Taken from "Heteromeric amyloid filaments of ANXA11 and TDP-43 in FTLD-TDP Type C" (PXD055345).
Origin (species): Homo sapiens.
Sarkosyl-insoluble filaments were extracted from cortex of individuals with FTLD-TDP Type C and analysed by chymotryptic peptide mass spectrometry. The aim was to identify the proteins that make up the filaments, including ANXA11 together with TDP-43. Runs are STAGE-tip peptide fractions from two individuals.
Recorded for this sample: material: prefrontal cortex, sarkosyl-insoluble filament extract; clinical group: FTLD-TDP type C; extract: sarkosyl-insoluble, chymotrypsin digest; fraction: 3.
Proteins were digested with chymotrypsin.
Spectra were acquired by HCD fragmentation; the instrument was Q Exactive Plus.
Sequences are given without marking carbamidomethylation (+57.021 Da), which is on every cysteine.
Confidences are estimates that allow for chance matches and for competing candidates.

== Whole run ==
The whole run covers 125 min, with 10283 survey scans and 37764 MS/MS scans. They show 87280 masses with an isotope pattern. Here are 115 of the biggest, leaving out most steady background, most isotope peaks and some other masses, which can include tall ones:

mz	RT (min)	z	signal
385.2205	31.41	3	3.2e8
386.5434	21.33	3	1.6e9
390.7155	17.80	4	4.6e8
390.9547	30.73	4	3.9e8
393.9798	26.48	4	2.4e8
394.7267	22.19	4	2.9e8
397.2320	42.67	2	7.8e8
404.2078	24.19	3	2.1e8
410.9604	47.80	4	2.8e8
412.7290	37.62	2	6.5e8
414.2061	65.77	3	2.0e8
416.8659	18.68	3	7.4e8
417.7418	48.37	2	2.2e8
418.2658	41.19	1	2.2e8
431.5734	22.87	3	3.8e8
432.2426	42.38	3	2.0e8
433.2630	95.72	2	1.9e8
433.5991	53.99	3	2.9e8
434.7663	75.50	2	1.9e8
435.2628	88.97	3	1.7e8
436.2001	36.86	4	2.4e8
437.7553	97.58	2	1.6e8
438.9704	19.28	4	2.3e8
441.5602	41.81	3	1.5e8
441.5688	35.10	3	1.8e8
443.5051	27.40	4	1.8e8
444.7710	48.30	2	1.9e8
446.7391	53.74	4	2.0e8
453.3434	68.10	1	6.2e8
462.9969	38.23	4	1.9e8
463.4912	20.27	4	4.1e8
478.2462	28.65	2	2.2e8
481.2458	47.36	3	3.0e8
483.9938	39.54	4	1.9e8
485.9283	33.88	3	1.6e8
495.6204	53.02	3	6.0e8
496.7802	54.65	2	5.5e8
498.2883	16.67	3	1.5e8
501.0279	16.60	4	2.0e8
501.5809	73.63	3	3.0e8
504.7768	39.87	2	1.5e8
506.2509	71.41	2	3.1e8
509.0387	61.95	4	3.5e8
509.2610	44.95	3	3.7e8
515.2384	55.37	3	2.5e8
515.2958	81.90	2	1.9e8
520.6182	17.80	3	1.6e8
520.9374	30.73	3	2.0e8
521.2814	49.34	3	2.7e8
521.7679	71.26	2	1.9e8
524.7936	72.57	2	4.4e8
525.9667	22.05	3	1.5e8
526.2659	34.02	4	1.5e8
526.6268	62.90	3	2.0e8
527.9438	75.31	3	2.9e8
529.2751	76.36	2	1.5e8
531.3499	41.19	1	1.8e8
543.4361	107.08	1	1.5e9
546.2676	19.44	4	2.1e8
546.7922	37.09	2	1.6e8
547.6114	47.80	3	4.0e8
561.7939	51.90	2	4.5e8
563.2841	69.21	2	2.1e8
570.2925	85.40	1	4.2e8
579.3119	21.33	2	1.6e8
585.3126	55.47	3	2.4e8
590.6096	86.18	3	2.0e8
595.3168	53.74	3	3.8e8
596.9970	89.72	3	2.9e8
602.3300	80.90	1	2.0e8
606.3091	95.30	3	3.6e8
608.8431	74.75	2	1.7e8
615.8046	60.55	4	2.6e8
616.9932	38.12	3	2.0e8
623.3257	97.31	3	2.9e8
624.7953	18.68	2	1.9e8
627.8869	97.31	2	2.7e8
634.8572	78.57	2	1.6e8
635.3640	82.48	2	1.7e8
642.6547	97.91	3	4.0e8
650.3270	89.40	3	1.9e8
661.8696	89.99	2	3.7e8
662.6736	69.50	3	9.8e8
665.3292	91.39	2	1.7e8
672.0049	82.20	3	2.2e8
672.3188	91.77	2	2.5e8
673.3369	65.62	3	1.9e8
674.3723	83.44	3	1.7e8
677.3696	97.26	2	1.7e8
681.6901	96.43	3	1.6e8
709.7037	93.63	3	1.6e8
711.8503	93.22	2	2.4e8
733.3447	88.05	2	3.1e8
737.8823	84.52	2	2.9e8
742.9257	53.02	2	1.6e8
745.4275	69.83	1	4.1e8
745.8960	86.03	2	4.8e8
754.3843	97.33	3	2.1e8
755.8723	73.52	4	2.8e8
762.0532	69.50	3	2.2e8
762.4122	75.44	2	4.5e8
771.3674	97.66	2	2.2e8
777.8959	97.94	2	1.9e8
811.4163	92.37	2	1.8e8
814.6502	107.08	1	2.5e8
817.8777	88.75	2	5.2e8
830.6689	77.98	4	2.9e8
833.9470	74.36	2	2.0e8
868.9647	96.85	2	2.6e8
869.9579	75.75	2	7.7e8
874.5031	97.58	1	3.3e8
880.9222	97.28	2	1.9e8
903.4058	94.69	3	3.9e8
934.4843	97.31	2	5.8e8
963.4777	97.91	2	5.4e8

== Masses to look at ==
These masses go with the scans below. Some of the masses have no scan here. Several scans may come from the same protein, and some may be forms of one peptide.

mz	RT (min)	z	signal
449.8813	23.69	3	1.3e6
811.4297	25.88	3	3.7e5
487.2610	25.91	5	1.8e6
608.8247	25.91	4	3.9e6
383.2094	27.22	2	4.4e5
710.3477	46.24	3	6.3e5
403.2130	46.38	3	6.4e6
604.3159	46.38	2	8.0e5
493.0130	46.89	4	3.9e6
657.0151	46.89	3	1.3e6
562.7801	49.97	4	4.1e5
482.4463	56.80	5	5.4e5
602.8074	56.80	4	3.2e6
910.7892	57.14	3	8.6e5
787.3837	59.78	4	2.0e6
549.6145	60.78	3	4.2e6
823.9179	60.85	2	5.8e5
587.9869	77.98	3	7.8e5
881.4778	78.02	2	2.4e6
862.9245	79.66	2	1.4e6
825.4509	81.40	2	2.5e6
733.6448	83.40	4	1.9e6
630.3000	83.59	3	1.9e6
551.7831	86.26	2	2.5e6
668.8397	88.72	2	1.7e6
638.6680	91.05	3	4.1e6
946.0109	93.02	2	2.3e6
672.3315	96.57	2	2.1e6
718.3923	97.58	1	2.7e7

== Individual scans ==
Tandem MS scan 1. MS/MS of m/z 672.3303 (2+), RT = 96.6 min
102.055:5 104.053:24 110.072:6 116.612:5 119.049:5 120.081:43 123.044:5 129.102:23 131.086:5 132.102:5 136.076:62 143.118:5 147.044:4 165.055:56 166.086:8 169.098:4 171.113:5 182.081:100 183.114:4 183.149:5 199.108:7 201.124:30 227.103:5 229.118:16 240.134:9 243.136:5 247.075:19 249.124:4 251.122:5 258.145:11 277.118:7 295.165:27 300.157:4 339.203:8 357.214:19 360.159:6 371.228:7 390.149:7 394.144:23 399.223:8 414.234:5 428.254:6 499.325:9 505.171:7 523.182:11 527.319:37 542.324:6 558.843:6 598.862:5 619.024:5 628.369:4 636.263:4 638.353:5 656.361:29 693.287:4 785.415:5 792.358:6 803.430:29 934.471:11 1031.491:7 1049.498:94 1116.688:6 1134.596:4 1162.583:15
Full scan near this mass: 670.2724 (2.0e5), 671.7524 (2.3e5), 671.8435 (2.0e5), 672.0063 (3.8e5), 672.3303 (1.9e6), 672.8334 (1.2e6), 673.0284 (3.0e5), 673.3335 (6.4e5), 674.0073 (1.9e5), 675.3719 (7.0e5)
Assignment: KEVGIEFMDLY, 0.99
Fragment assignments:
imm. E 102.055
imm. M 104.053
imm. F 120.081
imm. Y 136.076
int(GI-CO) 143.118
int(GI) 171.113
y1 182.081
int(EV-CO) 201.124
int(EV) 229.118
b2-H2O 240.134
int(IE) 243.136
int(MD) 247.075
int(EF-CO) 249.124
b2 258.145
int(EF) 277.118
y2 295.165
int(GIE) 300.157
b3-H2O 339.203
b3 357.214
int(MDL) 360.159
int(FMD) 394.144
int(EVGI) 399.223
b4 414.234
a5 499.325
b5 527.319
a6 628.369
b6-H2O 638.353
b6 656.361
b7-H2O 785.415
b7 803.430
b8 934.471
b9-H2O 1031.491
b9 1049.498
b10 1162.583

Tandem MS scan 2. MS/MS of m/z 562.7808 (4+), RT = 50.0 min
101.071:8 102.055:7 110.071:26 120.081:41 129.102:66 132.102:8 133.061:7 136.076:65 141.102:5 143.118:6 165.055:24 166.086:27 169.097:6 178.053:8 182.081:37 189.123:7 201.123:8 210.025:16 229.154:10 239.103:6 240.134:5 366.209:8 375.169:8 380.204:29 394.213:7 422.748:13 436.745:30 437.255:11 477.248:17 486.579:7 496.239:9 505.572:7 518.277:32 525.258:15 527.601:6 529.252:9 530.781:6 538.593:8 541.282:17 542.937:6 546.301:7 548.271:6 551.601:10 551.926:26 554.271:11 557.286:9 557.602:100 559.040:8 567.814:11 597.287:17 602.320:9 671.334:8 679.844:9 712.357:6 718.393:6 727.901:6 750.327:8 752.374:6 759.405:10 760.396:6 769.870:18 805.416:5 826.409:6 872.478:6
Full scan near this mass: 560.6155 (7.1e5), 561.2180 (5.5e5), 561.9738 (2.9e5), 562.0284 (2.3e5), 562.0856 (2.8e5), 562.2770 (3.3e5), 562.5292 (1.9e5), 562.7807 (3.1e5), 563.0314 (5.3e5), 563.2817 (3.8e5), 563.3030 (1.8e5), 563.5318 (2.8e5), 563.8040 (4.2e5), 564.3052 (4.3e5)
Assignment: HLRTNHIYVSSDDIKETGY, 0.99
Fragment assignments:
imm. E 102.055
imm. H 110.071
imm. Y 136.076
y1 182.081
y2 239.103
b6 2+ 380.204
b7 2+ 436.745
b8 2+ 518.277
b9 2+ 567.814
y5 597.287
b10-H2O 2+ 602.320
b12 2+ 712.357
b6 759.405
b13 2+ 769.870
b14 2+ 826.409
b7 872.478

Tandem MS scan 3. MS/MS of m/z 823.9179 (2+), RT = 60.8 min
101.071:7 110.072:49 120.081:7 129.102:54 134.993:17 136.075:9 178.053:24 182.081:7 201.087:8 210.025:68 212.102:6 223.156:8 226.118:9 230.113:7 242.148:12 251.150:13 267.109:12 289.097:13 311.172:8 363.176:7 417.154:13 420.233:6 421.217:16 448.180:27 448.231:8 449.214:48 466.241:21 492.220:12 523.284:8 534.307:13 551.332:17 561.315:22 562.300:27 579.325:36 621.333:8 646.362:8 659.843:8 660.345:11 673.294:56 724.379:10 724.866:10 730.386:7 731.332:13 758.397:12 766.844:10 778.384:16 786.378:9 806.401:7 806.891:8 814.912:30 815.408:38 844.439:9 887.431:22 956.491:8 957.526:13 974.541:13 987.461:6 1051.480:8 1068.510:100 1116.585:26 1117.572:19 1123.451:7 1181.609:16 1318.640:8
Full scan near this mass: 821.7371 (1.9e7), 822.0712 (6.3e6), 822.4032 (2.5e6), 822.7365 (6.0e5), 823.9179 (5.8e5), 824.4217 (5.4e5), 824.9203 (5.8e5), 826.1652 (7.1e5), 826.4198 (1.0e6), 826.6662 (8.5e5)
Assignment: QTVHLPGQLPQHEY, 0.99
Fragment assignments:
a1 101.071
imm. H 110.072
imm. Y 136.075
y1 182.081
b2-H2O 212.102
int(HL-CO) 223.156
int(PQ) 226.118
b2 230.113
int(QL) 242.148
int(HL) 251.150
int(HE) 267.109
b3-H2O 311.172
int(PQH) 363.176
y3 448.180
b4-H2O 448.231
b4-NH3 449.214
b4 466.241
int(PQHE) 492.220
a5 551.332
b5-H2O 561.315
b5-NH3 562.300
b5 579.325
int(PGQLPQ) 621.333
b12-NH3 2+ 660.345
y5 673.294
b13-H2O 2+ 724.379
b13-NH3 2+ 724.866
y6 786.378
precursor-H2O 2+ 814.912
precursor-NH3 2+ 815.408
b9 974.541
y9-NH3 1051.480
y9 1068.510

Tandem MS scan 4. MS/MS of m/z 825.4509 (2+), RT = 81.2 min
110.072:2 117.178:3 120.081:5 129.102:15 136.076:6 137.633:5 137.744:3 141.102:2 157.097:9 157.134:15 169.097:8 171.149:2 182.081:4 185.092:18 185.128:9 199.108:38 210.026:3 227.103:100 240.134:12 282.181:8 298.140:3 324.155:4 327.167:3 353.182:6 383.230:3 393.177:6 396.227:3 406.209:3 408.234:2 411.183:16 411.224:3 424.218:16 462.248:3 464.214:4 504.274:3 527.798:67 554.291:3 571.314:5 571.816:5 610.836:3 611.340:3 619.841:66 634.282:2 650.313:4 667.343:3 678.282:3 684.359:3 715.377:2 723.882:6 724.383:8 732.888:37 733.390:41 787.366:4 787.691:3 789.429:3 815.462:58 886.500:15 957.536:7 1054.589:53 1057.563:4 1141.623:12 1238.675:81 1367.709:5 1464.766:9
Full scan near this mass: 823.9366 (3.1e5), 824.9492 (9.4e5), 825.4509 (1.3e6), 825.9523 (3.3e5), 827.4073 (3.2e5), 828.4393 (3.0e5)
Assignment: ALPEPSPAAPTLRSEL as its M+1 isotope, 0.99
Fragment assignments:
int(PA-CO) 141.102
int(PS-CO) 157.097
a2 157.134
int(PA) 169.097
int(PS) 185.092
b2 185.128
int(PT) 199.108
int(PE) 227.103
int(PAA) 240.134
b3 282.181
int(PEP) 324.155
int(SPAA) 327.167
int(PSPA) 353.182
a4 383.230
b4 411.224
int(PSPAA) 424.218
y4 504.274
y10 2+ 527.798
y11 2+ 571.314
y11 2+ M+1 571.816
y12-H2O 2+ 610.836
y12-H2O 2+ M+1 611.340
y12 2+ 619.841
y13 2+ 684.359
y14-H2O 2+ 723.882
y14-H2O 2+ M+1 724.383
y14 2+ 732.888
y14 2+ M+1 733.390
y15 2+ 789.429
y7 815.462
y8 886.500
y9 957.536
y10 1054.589
y11 1141.623
y12 1238.675
y13 1367.709
y14 1464.766

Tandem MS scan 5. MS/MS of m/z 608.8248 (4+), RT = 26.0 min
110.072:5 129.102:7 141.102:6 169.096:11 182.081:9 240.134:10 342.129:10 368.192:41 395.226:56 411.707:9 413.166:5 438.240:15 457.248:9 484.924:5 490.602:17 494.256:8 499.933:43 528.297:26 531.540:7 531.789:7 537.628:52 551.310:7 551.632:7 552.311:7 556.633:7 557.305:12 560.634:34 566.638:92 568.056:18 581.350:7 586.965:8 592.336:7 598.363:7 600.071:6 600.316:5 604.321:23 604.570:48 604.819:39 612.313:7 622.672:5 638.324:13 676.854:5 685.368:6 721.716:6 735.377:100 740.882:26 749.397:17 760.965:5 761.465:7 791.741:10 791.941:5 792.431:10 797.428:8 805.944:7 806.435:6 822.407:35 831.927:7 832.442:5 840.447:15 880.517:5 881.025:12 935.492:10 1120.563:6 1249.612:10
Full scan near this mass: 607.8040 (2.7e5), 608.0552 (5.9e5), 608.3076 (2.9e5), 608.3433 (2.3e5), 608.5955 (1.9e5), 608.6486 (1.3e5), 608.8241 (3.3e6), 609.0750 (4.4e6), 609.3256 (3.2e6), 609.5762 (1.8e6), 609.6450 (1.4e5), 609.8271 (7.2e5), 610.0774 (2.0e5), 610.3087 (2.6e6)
Assignment: RAKIERARSDEGQLSPATRGAY, 0.90
Fragment assignments:
int(PA-CO) 141.102
int(PA) 169.096
y1 182.081
y7 2+ 368.192
b10 3+ 395.226
y8 2+ 411.707
b11 3+ 438.240
b12 3+ 457.248
b13 3+ 499.933
b14 3+ 537.628
b15 3+ 566.638
b10 2+ 592.336
b5 598.363
precursor-H2O 4+ 604.321
precursor-NH3 4+ 604.570
precursor-NH3 4+ M+1 604.819
y17 3+ 612.313
b17 3+ 622.672
y6 638.324
b12-NH3 2+ 676.854
b12 2+ 685.368
y7 735.377
b13-NH3 2+ 740.882
b13 2+ 749.397
b14-NH3 2+ 797.428
b14 2+ 805.944
y8 822.407
b15-H2O 2+ 840.447
y9 935.492
y11 1120.563
y12 1249.612

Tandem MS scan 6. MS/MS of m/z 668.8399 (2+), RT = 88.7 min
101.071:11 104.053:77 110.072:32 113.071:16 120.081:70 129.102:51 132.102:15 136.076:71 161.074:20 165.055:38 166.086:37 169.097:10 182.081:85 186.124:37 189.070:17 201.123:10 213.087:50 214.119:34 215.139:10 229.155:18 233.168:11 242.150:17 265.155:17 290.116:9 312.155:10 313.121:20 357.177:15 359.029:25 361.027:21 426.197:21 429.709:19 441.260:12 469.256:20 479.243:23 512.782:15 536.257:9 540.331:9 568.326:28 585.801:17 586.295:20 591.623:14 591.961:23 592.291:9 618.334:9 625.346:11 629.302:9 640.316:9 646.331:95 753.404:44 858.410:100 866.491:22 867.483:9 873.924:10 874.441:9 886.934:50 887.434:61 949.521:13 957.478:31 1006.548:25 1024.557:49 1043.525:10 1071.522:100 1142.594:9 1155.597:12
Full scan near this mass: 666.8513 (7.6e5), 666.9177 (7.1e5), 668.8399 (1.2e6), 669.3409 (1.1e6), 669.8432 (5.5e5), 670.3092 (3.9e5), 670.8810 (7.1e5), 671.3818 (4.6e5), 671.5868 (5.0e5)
Assignment: IFAHVGQLTGMY, 0.99
Fragment assignments:
imm. Q 101.071
imm. M 104.053
imm. H 110.072
imm. F 120.081
imm. Y 136.076
y1 182.081
a2 233.168
int(TGM) 290.116
y2 313.121
a4 441.260
b4 469.256
b10 2+ 512.782
a5 540.331
b5 568.326
b6 625.346
b7 753.404
b8 866.491
b9-H2O 949.521
b10-H2O 1006.548
b10 1024.557
b11 1155.597

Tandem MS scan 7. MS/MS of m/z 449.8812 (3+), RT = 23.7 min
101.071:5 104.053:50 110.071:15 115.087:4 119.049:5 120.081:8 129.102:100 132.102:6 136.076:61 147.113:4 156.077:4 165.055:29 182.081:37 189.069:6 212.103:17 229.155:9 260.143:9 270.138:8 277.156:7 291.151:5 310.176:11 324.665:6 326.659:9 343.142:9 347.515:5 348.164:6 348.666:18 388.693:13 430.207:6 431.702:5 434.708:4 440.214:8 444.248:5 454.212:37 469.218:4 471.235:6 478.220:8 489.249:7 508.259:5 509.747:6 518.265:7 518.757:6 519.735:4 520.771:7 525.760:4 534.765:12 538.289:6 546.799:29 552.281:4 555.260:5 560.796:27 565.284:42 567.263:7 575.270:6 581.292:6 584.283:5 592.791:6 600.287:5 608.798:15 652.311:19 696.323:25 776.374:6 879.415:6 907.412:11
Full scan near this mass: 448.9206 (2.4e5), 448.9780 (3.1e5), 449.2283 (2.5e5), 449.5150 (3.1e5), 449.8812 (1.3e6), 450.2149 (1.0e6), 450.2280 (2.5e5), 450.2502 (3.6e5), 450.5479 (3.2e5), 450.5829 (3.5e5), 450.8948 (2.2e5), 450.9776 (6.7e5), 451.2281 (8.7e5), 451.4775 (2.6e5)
Assignment: MGVRHDPNMKY, 0.99
Fragment assignments:
imm. M 104.053
imm. H 110.071
imm. Y 136.076
y1 182.081
b2 189.069
int(PN) 212.103
a3 260.143
b5 2+ 291.151
y2 310.176
y5 2+ 326.659
int(PNM) 343.142
b6 2+ 348.666
b8 2+ 454.212
int(PNMK) 471.235
int(VRHD) 508.259
b9 2+ 519.735
y4 555.260
b10-NH3 2+ 575.270
b5 581.292
y10-NH3 2+ 600.287
y10 2+ 608.798
y5 652.311
b6 696.323
b8 907.412

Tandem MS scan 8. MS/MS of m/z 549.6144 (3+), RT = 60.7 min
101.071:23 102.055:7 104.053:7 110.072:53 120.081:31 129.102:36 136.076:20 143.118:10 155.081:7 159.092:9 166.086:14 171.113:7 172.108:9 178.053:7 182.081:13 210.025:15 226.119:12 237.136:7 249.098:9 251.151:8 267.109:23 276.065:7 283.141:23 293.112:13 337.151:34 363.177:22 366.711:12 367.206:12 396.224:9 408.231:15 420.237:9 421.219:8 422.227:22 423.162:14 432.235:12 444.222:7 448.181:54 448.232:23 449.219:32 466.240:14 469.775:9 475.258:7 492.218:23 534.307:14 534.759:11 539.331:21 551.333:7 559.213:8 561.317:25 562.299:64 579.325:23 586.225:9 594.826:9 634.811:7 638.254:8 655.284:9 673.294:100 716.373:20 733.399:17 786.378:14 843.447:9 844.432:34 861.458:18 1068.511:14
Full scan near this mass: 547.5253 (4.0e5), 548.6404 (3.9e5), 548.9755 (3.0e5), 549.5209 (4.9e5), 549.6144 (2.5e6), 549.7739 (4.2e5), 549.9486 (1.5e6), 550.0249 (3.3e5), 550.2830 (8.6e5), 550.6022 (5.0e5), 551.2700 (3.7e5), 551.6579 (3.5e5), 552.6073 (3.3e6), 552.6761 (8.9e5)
The same neutral mass as scan 3, at another charge and at about the same time. The peaks in common include scan 3's b4, b5, y1, y3, y5, y6 and y9.
Assignment: QTVHLPGQLPQHEY, 0.99
Fragment assignments:
a1 101.071
imm. E 102.055
imm. H 110.072
imm. Y 136.076
int(PG) 155.081
y1 182.081
int(PQ) 226.119
int(VH) 237.136
int(HE-H2O) 249.098
int(HL) 251.151
int(HE) 267.109
int(PGQ) 283.141
y2-H2O 293.112
y5 2+ 337.151
int(PQH) 363.177
b7 2+ 367.206
int(LPGQ) 396.224
b8-H2O 2+ 422.227
y3 448.181
b4-H2O 448.232
b4 466.240
int(PQHE) 492.218
y9 2+ 534.759
a5 551.333
y4-NH3 559.213
b5-H2O 561.317
b5-NH3 562.299
b5 579.325
y5-H2O 655.284
y5 673.294
b7-NH3 716.373
b7 733.399
y6 786.378
b8-H2O 843.447
b8-NH3 844.432
b8 861.458
y9 1068.511

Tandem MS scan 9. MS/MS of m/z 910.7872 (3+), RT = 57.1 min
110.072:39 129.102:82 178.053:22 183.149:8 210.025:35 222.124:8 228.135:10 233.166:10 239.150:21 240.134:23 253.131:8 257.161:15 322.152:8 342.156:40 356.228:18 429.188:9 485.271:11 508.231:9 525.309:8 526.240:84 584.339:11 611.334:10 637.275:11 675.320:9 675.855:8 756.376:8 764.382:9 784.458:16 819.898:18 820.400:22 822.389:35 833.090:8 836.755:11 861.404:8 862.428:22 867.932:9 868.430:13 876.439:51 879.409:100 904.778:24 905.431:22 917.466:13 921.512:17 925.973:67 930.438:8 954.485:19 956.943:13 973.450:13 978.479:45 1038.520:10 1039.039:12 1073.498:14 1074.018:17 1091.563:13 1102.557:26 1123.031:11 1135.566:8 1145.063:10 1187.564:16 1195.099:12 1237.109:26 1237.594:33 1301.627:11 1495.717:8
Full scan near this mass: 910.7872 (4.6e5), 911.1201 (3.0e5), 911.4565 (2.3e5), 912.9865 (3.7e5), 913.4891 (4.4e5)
Assignment: KQVEVTVHKGDECQLVGPAQPSHW as its M+1 isotope, 0.99
Fragment assignments:
imm. H 110.072
int(QV) 228.135
b2-H2O 239.150
b2-NH3 240.134
b2 257.161
int(PSH) 322.152
y2 342.156
b3 356.228
y3 429.188
b4 485.271
y4-H2O 508.231
b9 2+ 525.309
y4 526.240
b5 584.339
b11 2+ 611.334
y5-NH3 637.275
b12 2+ 675.855
b7 784.458
b14 2+ 819.898
b14 2+ M+1 820.400
y7 822.389
y8-H2O 861.404
b15-NH3 2+ 867.932
b15-NH3 2+ M+1 868.430
b15 2+ 876.439
y8 879.409
precursor-NH3 3+ 904.778
b16-NH3 2+ 917.466
b8 921.512
b16 2+ 925.973
b17 2+ 954.485
y17 2+ 973.450
y9 978.479
b19 2+ 1038.520
y10 1091.563
b20 2+ 1102.557
y21 2+ 1187.564
y22 2+ 1237.109

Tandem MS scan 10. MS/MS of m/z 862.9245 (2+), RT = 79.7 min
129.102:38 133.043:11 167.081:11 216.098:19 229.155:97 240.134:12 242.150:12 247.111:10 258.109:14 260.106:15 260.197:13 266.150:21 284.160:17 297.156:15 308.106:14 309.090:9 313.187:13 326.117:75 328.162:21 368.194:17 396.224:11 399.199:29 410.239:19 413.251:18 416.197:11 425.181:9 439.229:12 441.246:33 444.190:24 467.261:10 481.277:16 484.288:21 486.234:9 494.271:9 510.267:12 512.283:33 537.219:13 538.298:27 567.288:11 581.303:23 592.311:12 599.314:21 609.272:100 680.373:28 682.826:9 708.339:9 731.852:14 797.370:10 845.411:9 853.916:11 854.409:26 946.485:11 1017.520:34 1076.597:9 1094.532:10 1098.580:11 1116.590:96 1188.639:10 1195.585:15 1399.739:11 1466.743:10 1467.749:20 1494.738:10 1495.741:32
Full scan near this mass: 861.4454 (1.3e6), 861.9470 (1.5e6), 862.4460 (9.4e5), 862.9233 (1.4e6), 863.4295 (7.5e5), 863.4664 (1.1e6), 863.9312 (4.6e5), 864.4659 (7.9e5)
Assignment: KVLSSSGSEAAVPSVCF, 0.90
Fragment assignments:
imm. C(cam) 133.043
int(AAV) 242.150
int(VPS-H2O) 266.150
int(VPS) 284.160
y2-H2O 308.106
y2 326.117
y3 425.181
int(PSVC) 444.190
y5 609.272
y6 708.339
precursor-NH3 2+ 854.409
b10 946.485
b11 1017.520
b12-H2O 1098.580
b12 1116.590
b15 1399.739

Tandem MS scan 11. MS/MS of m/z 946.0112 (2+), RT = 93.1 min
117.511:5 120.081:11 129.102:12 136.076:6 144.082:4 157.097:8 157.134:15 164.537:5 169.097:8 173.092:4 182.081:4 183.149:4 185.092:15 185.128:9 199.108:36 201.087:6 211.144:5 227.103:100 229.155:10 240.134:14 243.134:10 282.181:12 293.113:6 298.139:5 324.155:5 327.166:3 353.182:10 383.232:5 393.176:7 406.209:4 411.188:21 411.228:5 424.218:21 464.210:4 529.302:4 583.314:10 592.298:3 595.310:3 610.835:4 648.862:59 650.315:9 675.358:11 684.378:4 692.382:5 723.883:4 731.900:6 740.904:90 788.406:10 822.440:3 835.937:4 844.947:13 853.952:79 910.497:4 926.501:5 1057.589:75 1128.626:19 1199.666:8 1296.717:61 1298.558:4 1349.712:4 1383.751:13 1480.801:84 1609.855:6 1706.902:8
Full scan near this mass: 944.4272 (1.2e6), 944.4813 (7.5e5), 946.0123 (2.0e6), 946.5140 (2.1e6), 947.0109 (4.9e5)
Assignment: ALPEPSPAAPTLRSELEL, 0.99
Fragment assignments:
int(PS-CO) 157.097
a2 157.134
int(PA) 169.097
int(LP-CO) 183.149
int(PS) 185.092
b2 185.128
int(PT) 199.108
int(LP) 211.144
int(PE) 227.103
int(PAA) 240.134
y2-H2O 243.134
b3 282.181
int(PEP) 324.155
int(SPAA) 327.166
int(PSPA) 353.182
a4 383.232
int(PEPS) 411.188
b4 411.228
int(PSPAA) 424.218
y9 2+ 529.302
b6 595.310
y12 2+ 648.862
y13 2+ 692.382
y14-H2O 2+ 731.900
y14 2+ 740.904
y16-H2O 2+ 844.947
y16 2+ 853.952
y17 2+ 910.497
y9 1057.589
y10 1128.626
y11 1199.666
y12 1296.717
y13 1383.751
y14 1480.801
y15 1609.855
y16 1706.902

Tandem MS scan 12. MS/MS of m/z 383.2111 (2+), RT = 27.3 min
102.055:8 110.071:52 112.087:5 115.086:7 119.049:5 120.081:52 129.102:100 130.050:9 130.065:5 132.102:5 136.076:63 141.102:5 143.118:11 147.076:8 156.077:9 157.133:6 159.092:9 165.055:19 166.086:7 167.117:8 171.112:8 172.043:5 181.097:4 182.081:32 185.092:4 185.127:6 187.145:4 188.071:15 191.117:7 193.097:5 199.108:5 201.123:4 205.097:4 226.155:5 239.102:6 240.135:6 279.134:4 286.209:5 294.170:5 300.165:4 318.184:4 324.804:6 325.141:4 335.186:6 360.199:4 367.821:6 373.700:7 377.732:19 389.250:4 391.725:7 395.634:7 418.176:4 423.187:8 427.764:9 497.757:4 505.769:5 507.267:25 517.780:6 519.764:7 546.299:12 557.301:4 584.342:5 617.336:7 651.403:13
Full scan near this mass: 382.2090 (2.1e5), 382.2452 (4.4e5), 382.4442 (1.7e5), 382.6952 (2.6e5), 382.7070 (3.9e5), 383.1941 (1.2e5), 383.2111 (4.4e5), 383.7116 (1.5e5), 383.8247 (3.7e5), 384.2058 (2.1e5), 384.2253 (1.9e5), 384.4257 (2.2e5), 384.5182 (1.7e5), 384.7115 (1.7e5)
Assignment: KLTPSGY, 0.40
Fragment assignments:
imm. Y 136.076
y1 182.081
y2 239.102
y4 423.187
b6 584.342

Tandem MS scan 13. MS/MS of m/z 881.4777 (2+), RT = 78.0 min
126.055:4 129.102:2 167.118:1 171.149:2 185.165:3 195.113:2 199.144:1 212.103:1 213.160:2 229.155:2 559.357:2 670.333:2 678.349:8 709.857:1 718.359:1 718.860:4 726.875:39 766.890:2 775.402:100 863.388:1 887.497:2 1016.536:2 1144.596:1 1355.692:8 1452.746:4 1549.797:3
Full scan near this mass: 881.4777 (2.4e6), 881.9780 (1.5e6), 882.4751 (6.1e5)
Assignment: LVPPPNQEAQEAVTRL, 0.90
Fragment assignments:
int(PP-CO) 167.118
a2 185.165
int(PP) 195.113
int(PN) 212.103
b2 213.160
y5 559.357
y12 2+ 678.349
y13-NH3 2+ 718.359
y13 2+ 726.875
y14-NH3 2+ 766.890
y14 2+ 775.402
y8 887.497
y9 1016.536
y10 1144.596
y12 1355.692
y13 1452.746
y14 1549.797

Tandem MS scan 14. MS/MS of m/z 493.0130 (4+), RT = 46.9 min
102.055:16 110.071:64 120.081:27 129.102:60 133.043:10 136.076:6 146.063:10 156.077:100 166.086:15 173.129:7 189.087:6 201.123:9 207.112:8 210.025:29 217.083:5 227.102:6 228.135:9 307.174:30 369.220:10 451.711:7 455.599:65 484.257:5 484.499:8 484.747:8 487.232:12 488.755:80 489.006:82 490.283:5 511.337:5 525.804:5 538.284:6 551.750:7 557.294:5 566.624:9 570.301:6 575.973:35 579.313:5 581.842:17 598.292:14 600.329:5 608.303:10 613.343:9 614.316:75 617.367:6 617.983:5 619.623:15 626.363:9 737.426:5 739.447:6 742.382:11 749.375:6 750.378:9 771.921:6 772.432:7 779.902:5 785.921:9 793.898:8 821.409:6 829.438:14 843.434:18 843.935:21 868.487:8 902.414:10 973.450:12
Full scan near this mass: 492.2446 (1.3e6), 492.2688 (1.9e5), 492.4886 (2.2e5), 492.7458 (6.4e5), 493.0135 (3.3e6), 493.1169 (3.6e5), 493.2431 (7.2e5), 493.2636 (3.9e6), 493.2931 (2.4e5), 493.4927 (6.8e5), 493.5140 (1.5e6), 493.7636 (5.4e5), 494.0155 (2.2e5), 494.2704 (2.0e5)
Assignment: KDIRLQLEACETRTVH, 0.99
Fragment assignments:
imm. E 102.055
imm. H 110.071
imm. C(cam) 133.043
y1 156.077
int(TV-CO) 173.129
int(TV) 201.123
b2-NH3 227.102
y5 2+ 307.174
b6-NH3 2+ 369.220
y7 2+ 451.711
y8 2+ 487.232
precursor-NH3 4+ 488.755
precursor-NH3 4+ M+1 489.006
b8-NH3 2+ 490.283
int(IRLQ) 511.337
b9-NH3 2+ 525.804
y13 3+ 538.284
y9 2+ 551.750
y14 3+ 575.973
y5 613.343
y15 3+ 614.316
b6-NH3 737.426
y6 742.382
y7 902.414
y8 973.450

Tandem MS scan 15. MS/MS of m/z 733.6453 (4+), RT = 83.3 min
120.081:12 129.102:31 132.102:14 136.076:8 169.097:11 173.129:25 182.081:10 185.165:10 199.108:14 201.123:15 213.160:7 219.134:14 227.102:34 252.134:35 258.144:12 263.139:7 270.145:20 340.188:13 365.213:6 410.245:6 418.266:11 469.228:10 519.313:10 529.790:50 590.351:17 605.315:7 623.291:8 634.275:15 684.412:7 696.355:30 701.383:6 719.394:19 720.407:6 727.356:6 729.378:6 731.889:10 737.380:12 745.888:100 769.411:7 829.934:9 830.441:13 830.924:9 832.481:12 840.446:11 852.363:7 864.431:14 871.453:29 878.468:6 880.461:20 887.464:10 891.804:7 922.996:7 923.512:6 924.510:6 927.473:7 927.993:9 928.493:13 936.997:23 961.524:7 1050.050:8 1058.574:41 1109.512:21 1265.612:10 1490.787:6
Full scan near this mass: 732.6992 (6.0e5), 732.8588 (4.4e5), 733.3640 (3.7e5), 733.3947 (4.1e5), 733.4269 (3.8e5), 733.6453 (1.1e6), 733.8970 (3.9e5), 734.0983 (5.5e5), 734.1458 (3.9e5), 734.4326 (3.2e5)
Assignment: RAHEEQLKEAQAVPATLPELEATKASL as its M+1 isotope, 0.99
Fragment assignments:
y1 132.102
int(PA) 169.097
int(PE-CO) 199.108
y2-H2O 201.123
y2 219.134
int(PE) 227.102
int(PAT-H2O) 252.134
int(KE) 258.144
int(PAT) 270.145
int(LPE) 340.188
y4 418.266
int(PELE) 469.228
y5 519.313
y10 2+ 529.790
y6 590.351
b5 623.291
b12 2+ 696.355
y7-H2O 701.383
y7 719.394
b13-NH3 2+ 737.380
b13 2+ 745.888
b15 2+ 829.934
b15 2+ M+1 830.441
y8 832.481
b7 864.431
b16-H2O 2+ 871.453
b16 2+ 880.461
b17-H2O 2+ 927.993
b17-NH3 2+ 928.493
b17 2+ 936.997
y9 961.524
b19 2+ 1050.050
y10 1058.574

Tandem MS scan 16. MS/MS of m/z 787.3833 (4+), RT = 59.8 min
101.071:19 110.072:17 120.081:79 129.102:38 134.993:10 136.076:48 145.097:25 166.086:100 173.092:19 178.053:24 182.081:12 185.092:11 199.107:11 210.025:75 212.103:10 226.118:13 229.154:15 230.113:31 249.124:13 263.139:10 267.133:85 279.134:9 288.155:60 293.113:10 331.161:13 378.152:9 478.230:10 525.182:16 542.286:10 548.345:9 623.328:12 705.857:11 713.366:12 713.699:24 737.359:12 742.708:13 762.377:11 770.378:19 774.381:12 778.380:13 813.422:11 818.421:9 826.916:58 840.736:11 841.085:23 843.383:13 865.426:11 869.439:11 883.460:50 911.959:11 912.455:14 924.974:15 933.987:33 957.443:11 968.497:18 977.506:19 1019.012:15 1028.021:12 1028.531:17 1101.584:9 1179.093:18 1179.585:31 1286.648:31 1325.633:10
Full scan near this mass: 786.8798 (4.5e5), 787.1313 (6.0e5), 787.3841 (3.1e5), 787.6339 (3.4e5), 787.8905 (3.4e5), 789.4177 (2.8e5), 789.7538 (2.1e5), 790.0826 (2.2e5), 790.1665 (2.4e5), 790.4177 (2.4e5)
Assignment: TATQTRTVNKHGDEIITSTTSNYETQTF as its M+2 isotope, 0.85
Fragment assignments:
imm. Q 101.071
imm. H 110.072
imm. F 120.081
imm. Y 136.076
a2 145.097
y1 166.086
b2 173.092
int(TQ-H2O) 212.103
int(TQ) 230.113
y2-H2O 249.124
y2 267.133
int(YE) 293.113
int(TQT) 331.161
y4-H2O 478.230
b13 2+ 705.857
b14 2+ 770.378
b15 2+ 826.916
b23 3+ 840.736
b16 2+ 883.460
b17-H2O 2+ 924.974
b17 2+ 933.987
b18-H2O 2+ 968.497
b18 2+ 977.506
b19-H2O 2+ 1019.012
b19 2+ 1028.021
b19 2+ M+1 1028.531
b22 2+ 1179.093
b22 2+ M+1 1179.585

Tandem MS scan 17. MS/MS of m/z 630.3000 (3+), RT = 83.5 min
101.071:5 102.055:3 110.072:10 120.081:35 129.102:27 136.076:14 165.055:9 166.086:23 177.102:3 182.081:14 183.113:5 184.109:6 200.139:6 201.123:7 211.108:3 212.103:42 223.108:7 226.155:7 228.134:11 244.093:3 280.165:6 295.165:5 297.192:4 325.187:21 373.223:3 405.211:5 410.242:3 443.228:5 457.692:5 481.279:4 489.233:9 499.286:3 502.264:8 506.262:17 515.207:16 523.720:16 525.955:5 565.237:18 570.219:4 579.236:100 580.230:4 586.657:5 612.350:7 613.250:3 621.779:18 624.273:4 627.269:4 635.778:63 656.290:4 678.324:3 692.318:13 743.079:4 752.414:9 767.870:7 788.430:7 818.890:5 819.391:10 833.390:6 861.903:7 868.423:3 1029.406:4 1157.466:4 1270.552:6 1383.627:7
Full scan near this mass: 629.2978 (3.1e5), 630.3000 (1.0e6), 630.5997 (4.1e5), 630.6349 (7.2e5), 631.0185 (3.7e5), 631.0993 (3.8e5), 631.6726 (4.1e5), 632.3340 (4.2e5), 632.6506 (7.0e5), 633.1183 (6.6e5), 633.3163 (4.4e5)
Assignment: RSGMSHEEDQLIPNLY, 0.99
Fragment assignments:
imm. Q 101.071
imm. E 102.055
imm. H 110.072
imm. Y 136.076
y1 182.081
int(PN-CO) 184.109
int(NL-CO) 200.139
int(PN) 212.103
int(NL) 228.134
int(DQ) 244.093
y2 295.165
int(IPN) 325.187
b8 2+ 457.692
y4-NH3 489.233
y4 506.262
b9 2+ 515.207
b10 2+ 579.236
b11-NH3 2+ 627.269
b11 2+ 635.778
b6 656.290
b12 2+ 692.318
b9 1029.406
b10 1157.466
b11 1270.552
b12 1383.627

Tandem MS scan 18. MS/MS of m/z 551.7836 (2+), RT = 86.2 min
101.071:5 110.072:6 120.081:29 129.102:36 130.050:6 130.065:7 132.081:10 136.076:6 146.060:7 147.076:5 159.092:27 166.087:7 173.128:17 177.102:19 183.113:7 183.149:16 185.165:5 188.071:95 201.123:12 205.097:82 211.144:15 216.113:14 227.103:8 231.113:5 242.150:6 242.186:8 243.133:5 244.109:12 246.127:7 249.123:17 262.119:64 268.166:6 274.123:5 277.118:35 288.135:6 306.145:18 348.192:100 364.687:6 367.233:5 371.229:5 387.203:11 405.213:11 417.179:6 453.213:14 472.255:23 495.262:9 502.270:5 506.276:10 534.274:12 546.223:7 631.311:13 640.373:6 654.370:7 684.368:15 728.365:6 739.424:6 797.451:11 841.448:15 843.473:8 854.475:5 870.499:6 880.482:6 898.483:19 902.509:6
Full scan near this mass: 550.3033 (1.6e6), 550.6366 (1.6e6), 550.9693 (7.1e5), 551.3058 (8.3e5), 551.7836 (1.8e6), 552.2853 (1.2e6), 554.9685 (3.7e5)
Assignment: LKEMEPLGW, 0.99
Fragment assignments:
imm. W 159.092
y1 205.097
b2 242.186
y2-H2O 244.109
y2 262.119
int(PLG) 268.166
b6 2+ 364.687
b3 371.229
y4 472.255
b4 502.270
b5 631.311
b6 728.365
b7 841.448

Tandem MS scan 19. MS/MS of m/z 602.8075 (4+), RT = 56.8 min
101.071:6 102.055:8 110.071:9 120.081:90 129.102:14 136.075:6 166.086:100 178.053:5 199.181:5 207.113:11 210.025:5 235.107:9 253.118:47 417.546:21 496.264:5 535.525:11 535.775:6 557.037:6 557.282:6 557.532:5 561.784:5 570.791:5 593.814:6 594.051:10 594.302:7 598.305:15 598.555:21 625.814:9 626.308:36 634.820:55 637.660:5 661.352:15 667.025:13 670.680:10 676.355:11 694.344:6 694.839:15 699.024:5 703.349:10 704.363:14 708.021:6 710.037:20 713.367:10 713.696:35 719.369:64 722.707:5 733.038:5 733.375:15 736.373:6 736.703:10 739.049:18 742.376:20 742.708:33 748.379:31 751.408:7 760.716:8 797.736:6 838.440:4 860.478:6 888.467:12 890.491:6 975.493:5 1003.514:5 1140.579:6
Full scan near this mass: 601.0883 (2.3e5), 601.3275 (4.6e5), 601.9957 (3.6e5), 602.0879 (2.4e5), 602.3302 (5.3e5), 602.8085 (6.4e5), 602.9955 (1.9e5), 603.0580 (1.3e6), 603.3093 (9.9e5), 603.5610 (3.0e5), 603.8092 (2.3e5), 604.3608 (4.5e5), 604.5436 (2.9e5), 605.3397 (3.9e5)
Assignment: QNAGDRLLREDHPARPTVESF, 0.90
Fragment assignments:
a1 101.071
imm. E 102.055
imm. H 110.071
imm. F 120.081
y1 166.086
y2-H2O 235.107
y2 253.118
y10-H2O 2+ 561.784
y10 2+ 570.791
precursor-H2O 4+ 598.305
precursor-NH3 4+ 598.555
b11-H2O 2+ 625.814
b11-NH3 2+ 626.308
b11 2+ 634.820
b18 3+ 676.355
b12-H2O 2+ 694.344
b12-NH3 2+ 694.839
y18 3+ 699.024
b12 2+ 703.349
b19 3+ 719.369
y19 3+ 722.707
b20 3+ 748.379
y20 3+ 760.716
y9 1003.514
y10 1140.579

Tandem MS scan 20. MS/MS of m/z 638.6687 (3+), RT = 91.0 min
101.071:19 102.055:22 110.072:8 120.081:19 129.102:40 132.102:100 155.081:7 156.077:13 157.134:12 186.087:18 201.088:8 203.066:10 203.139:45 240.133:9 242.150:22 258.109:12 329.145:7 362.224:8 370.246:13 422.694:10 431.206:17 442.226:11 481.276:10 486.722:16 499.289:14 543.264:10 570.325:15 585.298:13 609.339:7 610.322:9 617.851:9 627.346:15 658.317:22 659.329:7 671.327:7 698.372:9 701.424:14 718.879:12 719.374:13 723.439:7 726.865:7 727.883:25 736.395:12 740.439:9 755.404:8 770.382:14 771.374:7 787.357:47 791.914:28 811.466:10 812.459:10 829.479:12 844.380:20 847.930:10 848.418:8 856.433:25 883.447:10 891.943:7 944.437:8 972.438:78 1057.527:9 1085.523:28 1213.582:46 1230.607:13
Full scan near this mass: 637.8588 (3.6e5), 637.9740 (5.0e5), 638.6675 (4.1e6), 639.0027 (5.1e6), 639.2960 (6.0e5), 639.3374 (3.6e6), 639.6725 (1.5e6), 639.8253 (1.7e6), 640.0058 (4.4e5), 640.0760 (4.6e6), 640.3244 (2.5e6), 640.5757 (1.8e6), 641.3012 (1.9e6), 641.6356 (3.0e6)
Assignment: SDVREAEGQLQKLQEAL, 0.99
Fragment assignments:
imm. Q 101.071
imm. E 102.055
y1 132.102
int(GQ) 186.087
int(EA) 201.088
b2 203.066
y2 203.139
int(QL) 242.150
int(QE) 258.109
int(QEA) 329.145
int(LQK) 370.246
b8 2+ 422.694
y4-H2O 442.226
b9 2+ 486.722
int(KLQE) 499.289
b10 2+ 543.264
b6 658.317
y6 701.424
b13-H2O 2+ 718.879
b13-NH3 2+ 719.374
b13 2+ 727.883
b7 787.357
b14 2+ 791.914
y7-H2O 811.466
y7-NH3 812.459
y7 829.479
b8 844.380
b15 2+ 856.433
b16-NH3 2+ 883.447
b9 972.438
a10 1057.527
b10 1085.523
b11 1213.582

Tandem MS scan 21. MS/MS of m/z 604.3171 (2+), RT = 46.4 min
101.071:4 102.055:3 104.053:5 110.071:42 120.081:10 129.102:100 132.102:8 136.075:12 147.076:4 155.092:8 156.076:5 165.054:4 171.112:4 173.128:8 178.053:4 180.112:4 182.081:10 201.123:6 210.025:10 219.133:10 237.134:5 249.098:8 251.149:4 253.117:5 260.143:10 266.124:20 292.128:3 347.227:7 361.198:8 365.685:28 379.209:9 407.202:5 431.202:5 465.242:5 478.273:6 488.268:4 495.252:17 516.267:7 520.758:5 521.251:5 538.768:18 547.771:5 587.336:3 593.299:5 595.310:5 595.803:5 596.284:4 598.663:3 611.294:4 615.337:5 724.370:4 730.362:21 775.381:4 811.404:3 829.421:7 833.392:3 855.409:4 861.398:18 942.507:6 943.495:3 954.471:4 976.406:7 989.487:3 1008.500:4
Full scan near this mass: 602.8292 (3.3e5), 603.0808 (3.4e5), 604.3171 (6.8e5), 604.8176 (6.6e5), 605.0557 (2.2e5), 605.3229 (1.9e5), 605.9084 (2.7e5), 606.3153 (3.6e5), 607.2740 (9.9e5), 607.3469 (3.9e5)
Assignment: HQLHVDMKSL, 0.99
Fragment assignments:
imm. Q 101.071
imm. M 104.053
imm. H 110.071
y1 132.102
y2-H2O 201.123
y2 219.133
int(HV) 237.134
b2-NH3 249.098
int(LH) 251.149
int(MK) 260.143
b2 266.124
y3 347.227
b3-H2O 361.198
b6 2+ 365.685
b3 379.209
b7 2+ 431.202
int(LHVD) 465.242
y4 478.273
b8 2+ 495.252
b4 516.267
b9 2+ 538.768
a5 587.336
y5 593.299
precursor-H2O 2+ 595.310
precursor-NH3 2+ 595.803
b5 615.337
b6 730.362
y7-H2O 811.404
y7 829.421
b7 861.398
y8 942.507
b8 989.487

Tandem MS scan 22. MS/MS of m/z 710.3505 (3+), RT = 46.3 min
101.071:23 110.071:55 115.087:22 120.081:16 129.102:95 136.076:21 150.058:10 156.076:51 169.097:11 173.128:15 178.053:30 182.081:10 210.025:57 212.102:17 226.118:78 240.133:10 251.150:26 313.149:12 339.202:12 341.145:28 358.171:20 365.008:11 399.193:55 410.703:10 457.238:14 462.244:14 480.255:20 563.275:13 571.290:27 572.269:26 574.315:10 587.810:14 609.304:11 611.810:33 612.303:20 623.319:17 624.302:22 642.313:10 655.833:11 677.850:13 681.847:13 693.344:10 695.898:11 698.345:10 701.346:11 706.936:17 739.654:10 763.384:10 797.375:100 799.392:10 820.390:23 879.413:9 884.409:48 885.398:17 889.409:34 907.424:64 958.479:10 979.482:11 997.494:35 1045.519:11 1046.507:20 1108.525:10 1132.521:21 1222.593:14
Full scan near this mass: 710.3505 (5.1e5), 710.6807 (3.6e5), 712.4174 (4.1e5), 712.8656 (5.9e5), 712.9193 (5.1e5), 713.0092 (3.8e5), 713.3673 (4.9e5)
Assignment: IHTQPNESPQLSPQDVTTH, 0.90
Fragment assignments:
imm. Q 101.071
imm. H 110.071
y1 156.076
int(PN) 212.102
int(QP) 226.118
b2 251.150
int(SPQ) 313.149
int(PQL) 339.202
int(PNE) 341.145
y3 358.171
y7 2+ 399.193
b7 2+ 410.703
y4 457.238
b4-H2O 462.244
b4 480.255
y10 2+ 563.275
y5 572.269
y11 2+ 611.810
b11 2+ 623.319
y7 797.375
b7 820.390
y8 884.409
y16 2+ 889.409
b8 907.424
y9-H2O 979.482
y9 997.494
y10-NH3 1108.525
b10 1132.521
y11 1222.593

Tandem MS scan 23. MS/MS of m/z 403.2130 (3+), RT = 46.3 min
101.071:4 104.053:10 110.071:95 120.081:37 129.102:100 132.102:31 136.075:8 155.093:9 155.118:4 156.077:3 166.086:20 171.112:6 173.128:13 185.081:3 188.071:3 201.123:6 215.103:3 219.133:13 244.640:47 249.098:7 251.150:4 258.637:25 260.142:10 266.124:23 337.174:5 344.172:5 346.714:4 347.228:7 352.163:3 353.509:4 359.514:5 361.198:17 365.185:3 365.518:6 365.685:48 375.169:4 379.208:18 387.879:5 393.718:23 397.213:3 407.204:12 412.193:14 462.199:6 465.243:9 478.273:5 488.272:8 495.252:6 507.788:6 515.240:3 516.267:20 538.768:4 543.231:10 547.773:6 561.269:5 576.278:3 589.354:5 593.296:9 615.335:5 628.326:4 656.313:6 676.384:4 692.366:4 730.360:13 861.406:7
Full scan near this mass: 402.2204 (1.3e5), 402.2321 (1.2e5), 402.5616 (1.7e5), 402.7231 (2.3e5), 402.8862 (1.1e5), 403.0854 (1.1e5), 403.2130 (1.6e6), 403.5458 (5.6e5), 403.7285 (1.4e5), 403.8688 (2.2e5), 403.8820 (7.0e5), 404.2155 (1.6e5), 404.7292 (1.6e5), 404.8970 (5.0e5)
Same neutral mass as scan 21, in a different charge state and at about the same time. Shared peaks include scan 21's b7, b8 2+, b9 2+, y1, y2, y3, y4 and y5.
Assignment: HQLHVDMKSL, 0.99
Fragment assignments:
imm. Q 101.071
imm. M 104.053
imm. H 110.071
y1 132.102
y2-H2O 201.123
int(VD) 215.103
y2 219.133
b2-NH3 249.098
int(LH) 251.150
b4 2+ 258.637
int(MK) 260.142
b2 266.124
y3 347.228
int(HVD) 352.163
b3-H2O 361.198
b6 2+ 365.685
int(DMK) 375.169
b3 379.208
precursor-H2O 3+ 397.213
int(DMKS) 462.199
int(LHVD) 465.243
y4 478.273
a4 488.272
b8 2+ 495.252
b4 516.267
b9 2+ 538.768
y5 593.296
b5 615.335
y6 692.366
b6 730.360
b7 861.406

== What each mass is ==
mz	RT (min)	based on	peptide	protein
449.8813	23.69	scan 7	MGVRHDPNMKY	PRPF8
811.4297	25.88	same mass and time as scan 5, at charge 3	RAKIERARSDEGQLSPATRGAY	PLEC
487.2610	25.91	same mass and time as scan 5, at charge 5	RAKIERARSDEGQLSPATRGAY	PLEC
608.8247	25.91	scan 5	RAKIERARSDEGQLSPATRGAY	PLEC
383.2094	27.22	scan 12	KLTPSGY (only a guess)	PRPF8, if the peptide is right
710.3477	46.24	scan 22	IHTQPNESPQLSPQDVTTH	PRPF8
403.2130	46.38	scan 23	HQLHVDMKSL	PLEC
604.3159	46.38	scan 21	HQLHVDMKSL	PLEC
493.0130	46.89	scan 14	KDIRLQLEACETRTVH	PLEC
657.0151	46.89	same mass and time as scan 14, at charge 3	KDIRLQLEACETRTVH	PLEC
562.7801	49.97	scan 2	HLRTNHIYVSSDDIKETGY	PRPF8
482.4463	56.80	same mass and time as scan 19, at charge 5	QNAGDRLLREDHPARPTVESF	PLEC
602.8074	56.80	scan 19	QNAGDRLLREDHPARPTVESF	PLEC
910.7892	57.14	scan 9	KQVEVTVHKGDECQLVGPAQPSHW as its M+1 isotope	PLEC
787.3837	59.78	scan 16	TATQTRTVNKHGDEIITSTTSNYETQTF as its M+2 isotope	PRPF8
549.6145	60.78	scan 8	QTVHLPGQLPQHEY	PRPF8
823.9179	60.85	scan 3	QTVHLPGQLPQHEY	PRPF8
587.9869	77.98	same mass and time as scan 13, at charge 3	LVPPPNQEAQEAVTRL	PLEC
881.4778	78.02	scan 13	LVPPPNQEAQEAVTRL	PLEC
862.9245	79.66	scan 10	KVLSSSGSEAAVPSVCF	PLEC
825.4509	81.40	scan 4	ALPEPSPAAPTLRSEL as its M+1 isotope	PLEC
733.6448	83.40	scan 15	RAHEEQLKEAQAVPATLPELEATKASL as its M+1 isotope	PLEC
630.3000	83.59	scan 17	RSGMSHEEDQLIPNLY	PRPF8
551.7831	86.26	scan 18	LKEMEPLGW	PRPF8
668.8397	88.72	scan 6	IFAHVGQLTGMY	PRPF8
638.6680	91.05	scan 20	SDVREAEGQLQKLQEAL	PLEC
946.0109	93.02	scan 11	ALPEPSPAAPTLRSELEL	PLEC
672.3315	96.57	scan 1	KEVGIEFMDLY	PRPF8
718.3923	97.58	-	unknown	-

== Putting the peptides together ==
- Scans 1, 2, 3, 6, 7, 8, 16, 17, 18 and 22: 9 peptides of Pre-mRNA-processing-splicing factor 8 (PRPF8, Q6P2Q9). These scans cover residues 581-592, 892-902, 1354-1369, 2040-2067, 2084-2102, 2155-2196 and 2284-2294 of its 2335 residues. Scan 12 may belong here too.
- Scans 4, 5, 9, 10, 11, 13, 14, 15, 19, 20, 21 and 23: 11 peptides of Plectin (PLEC, Q15149). These scans cover residues 706-727, 813-833, 866-882, 953-1009, 1021-1030, 1127-1142, 1189-1206 and 1243-1269 of its 4684 residues.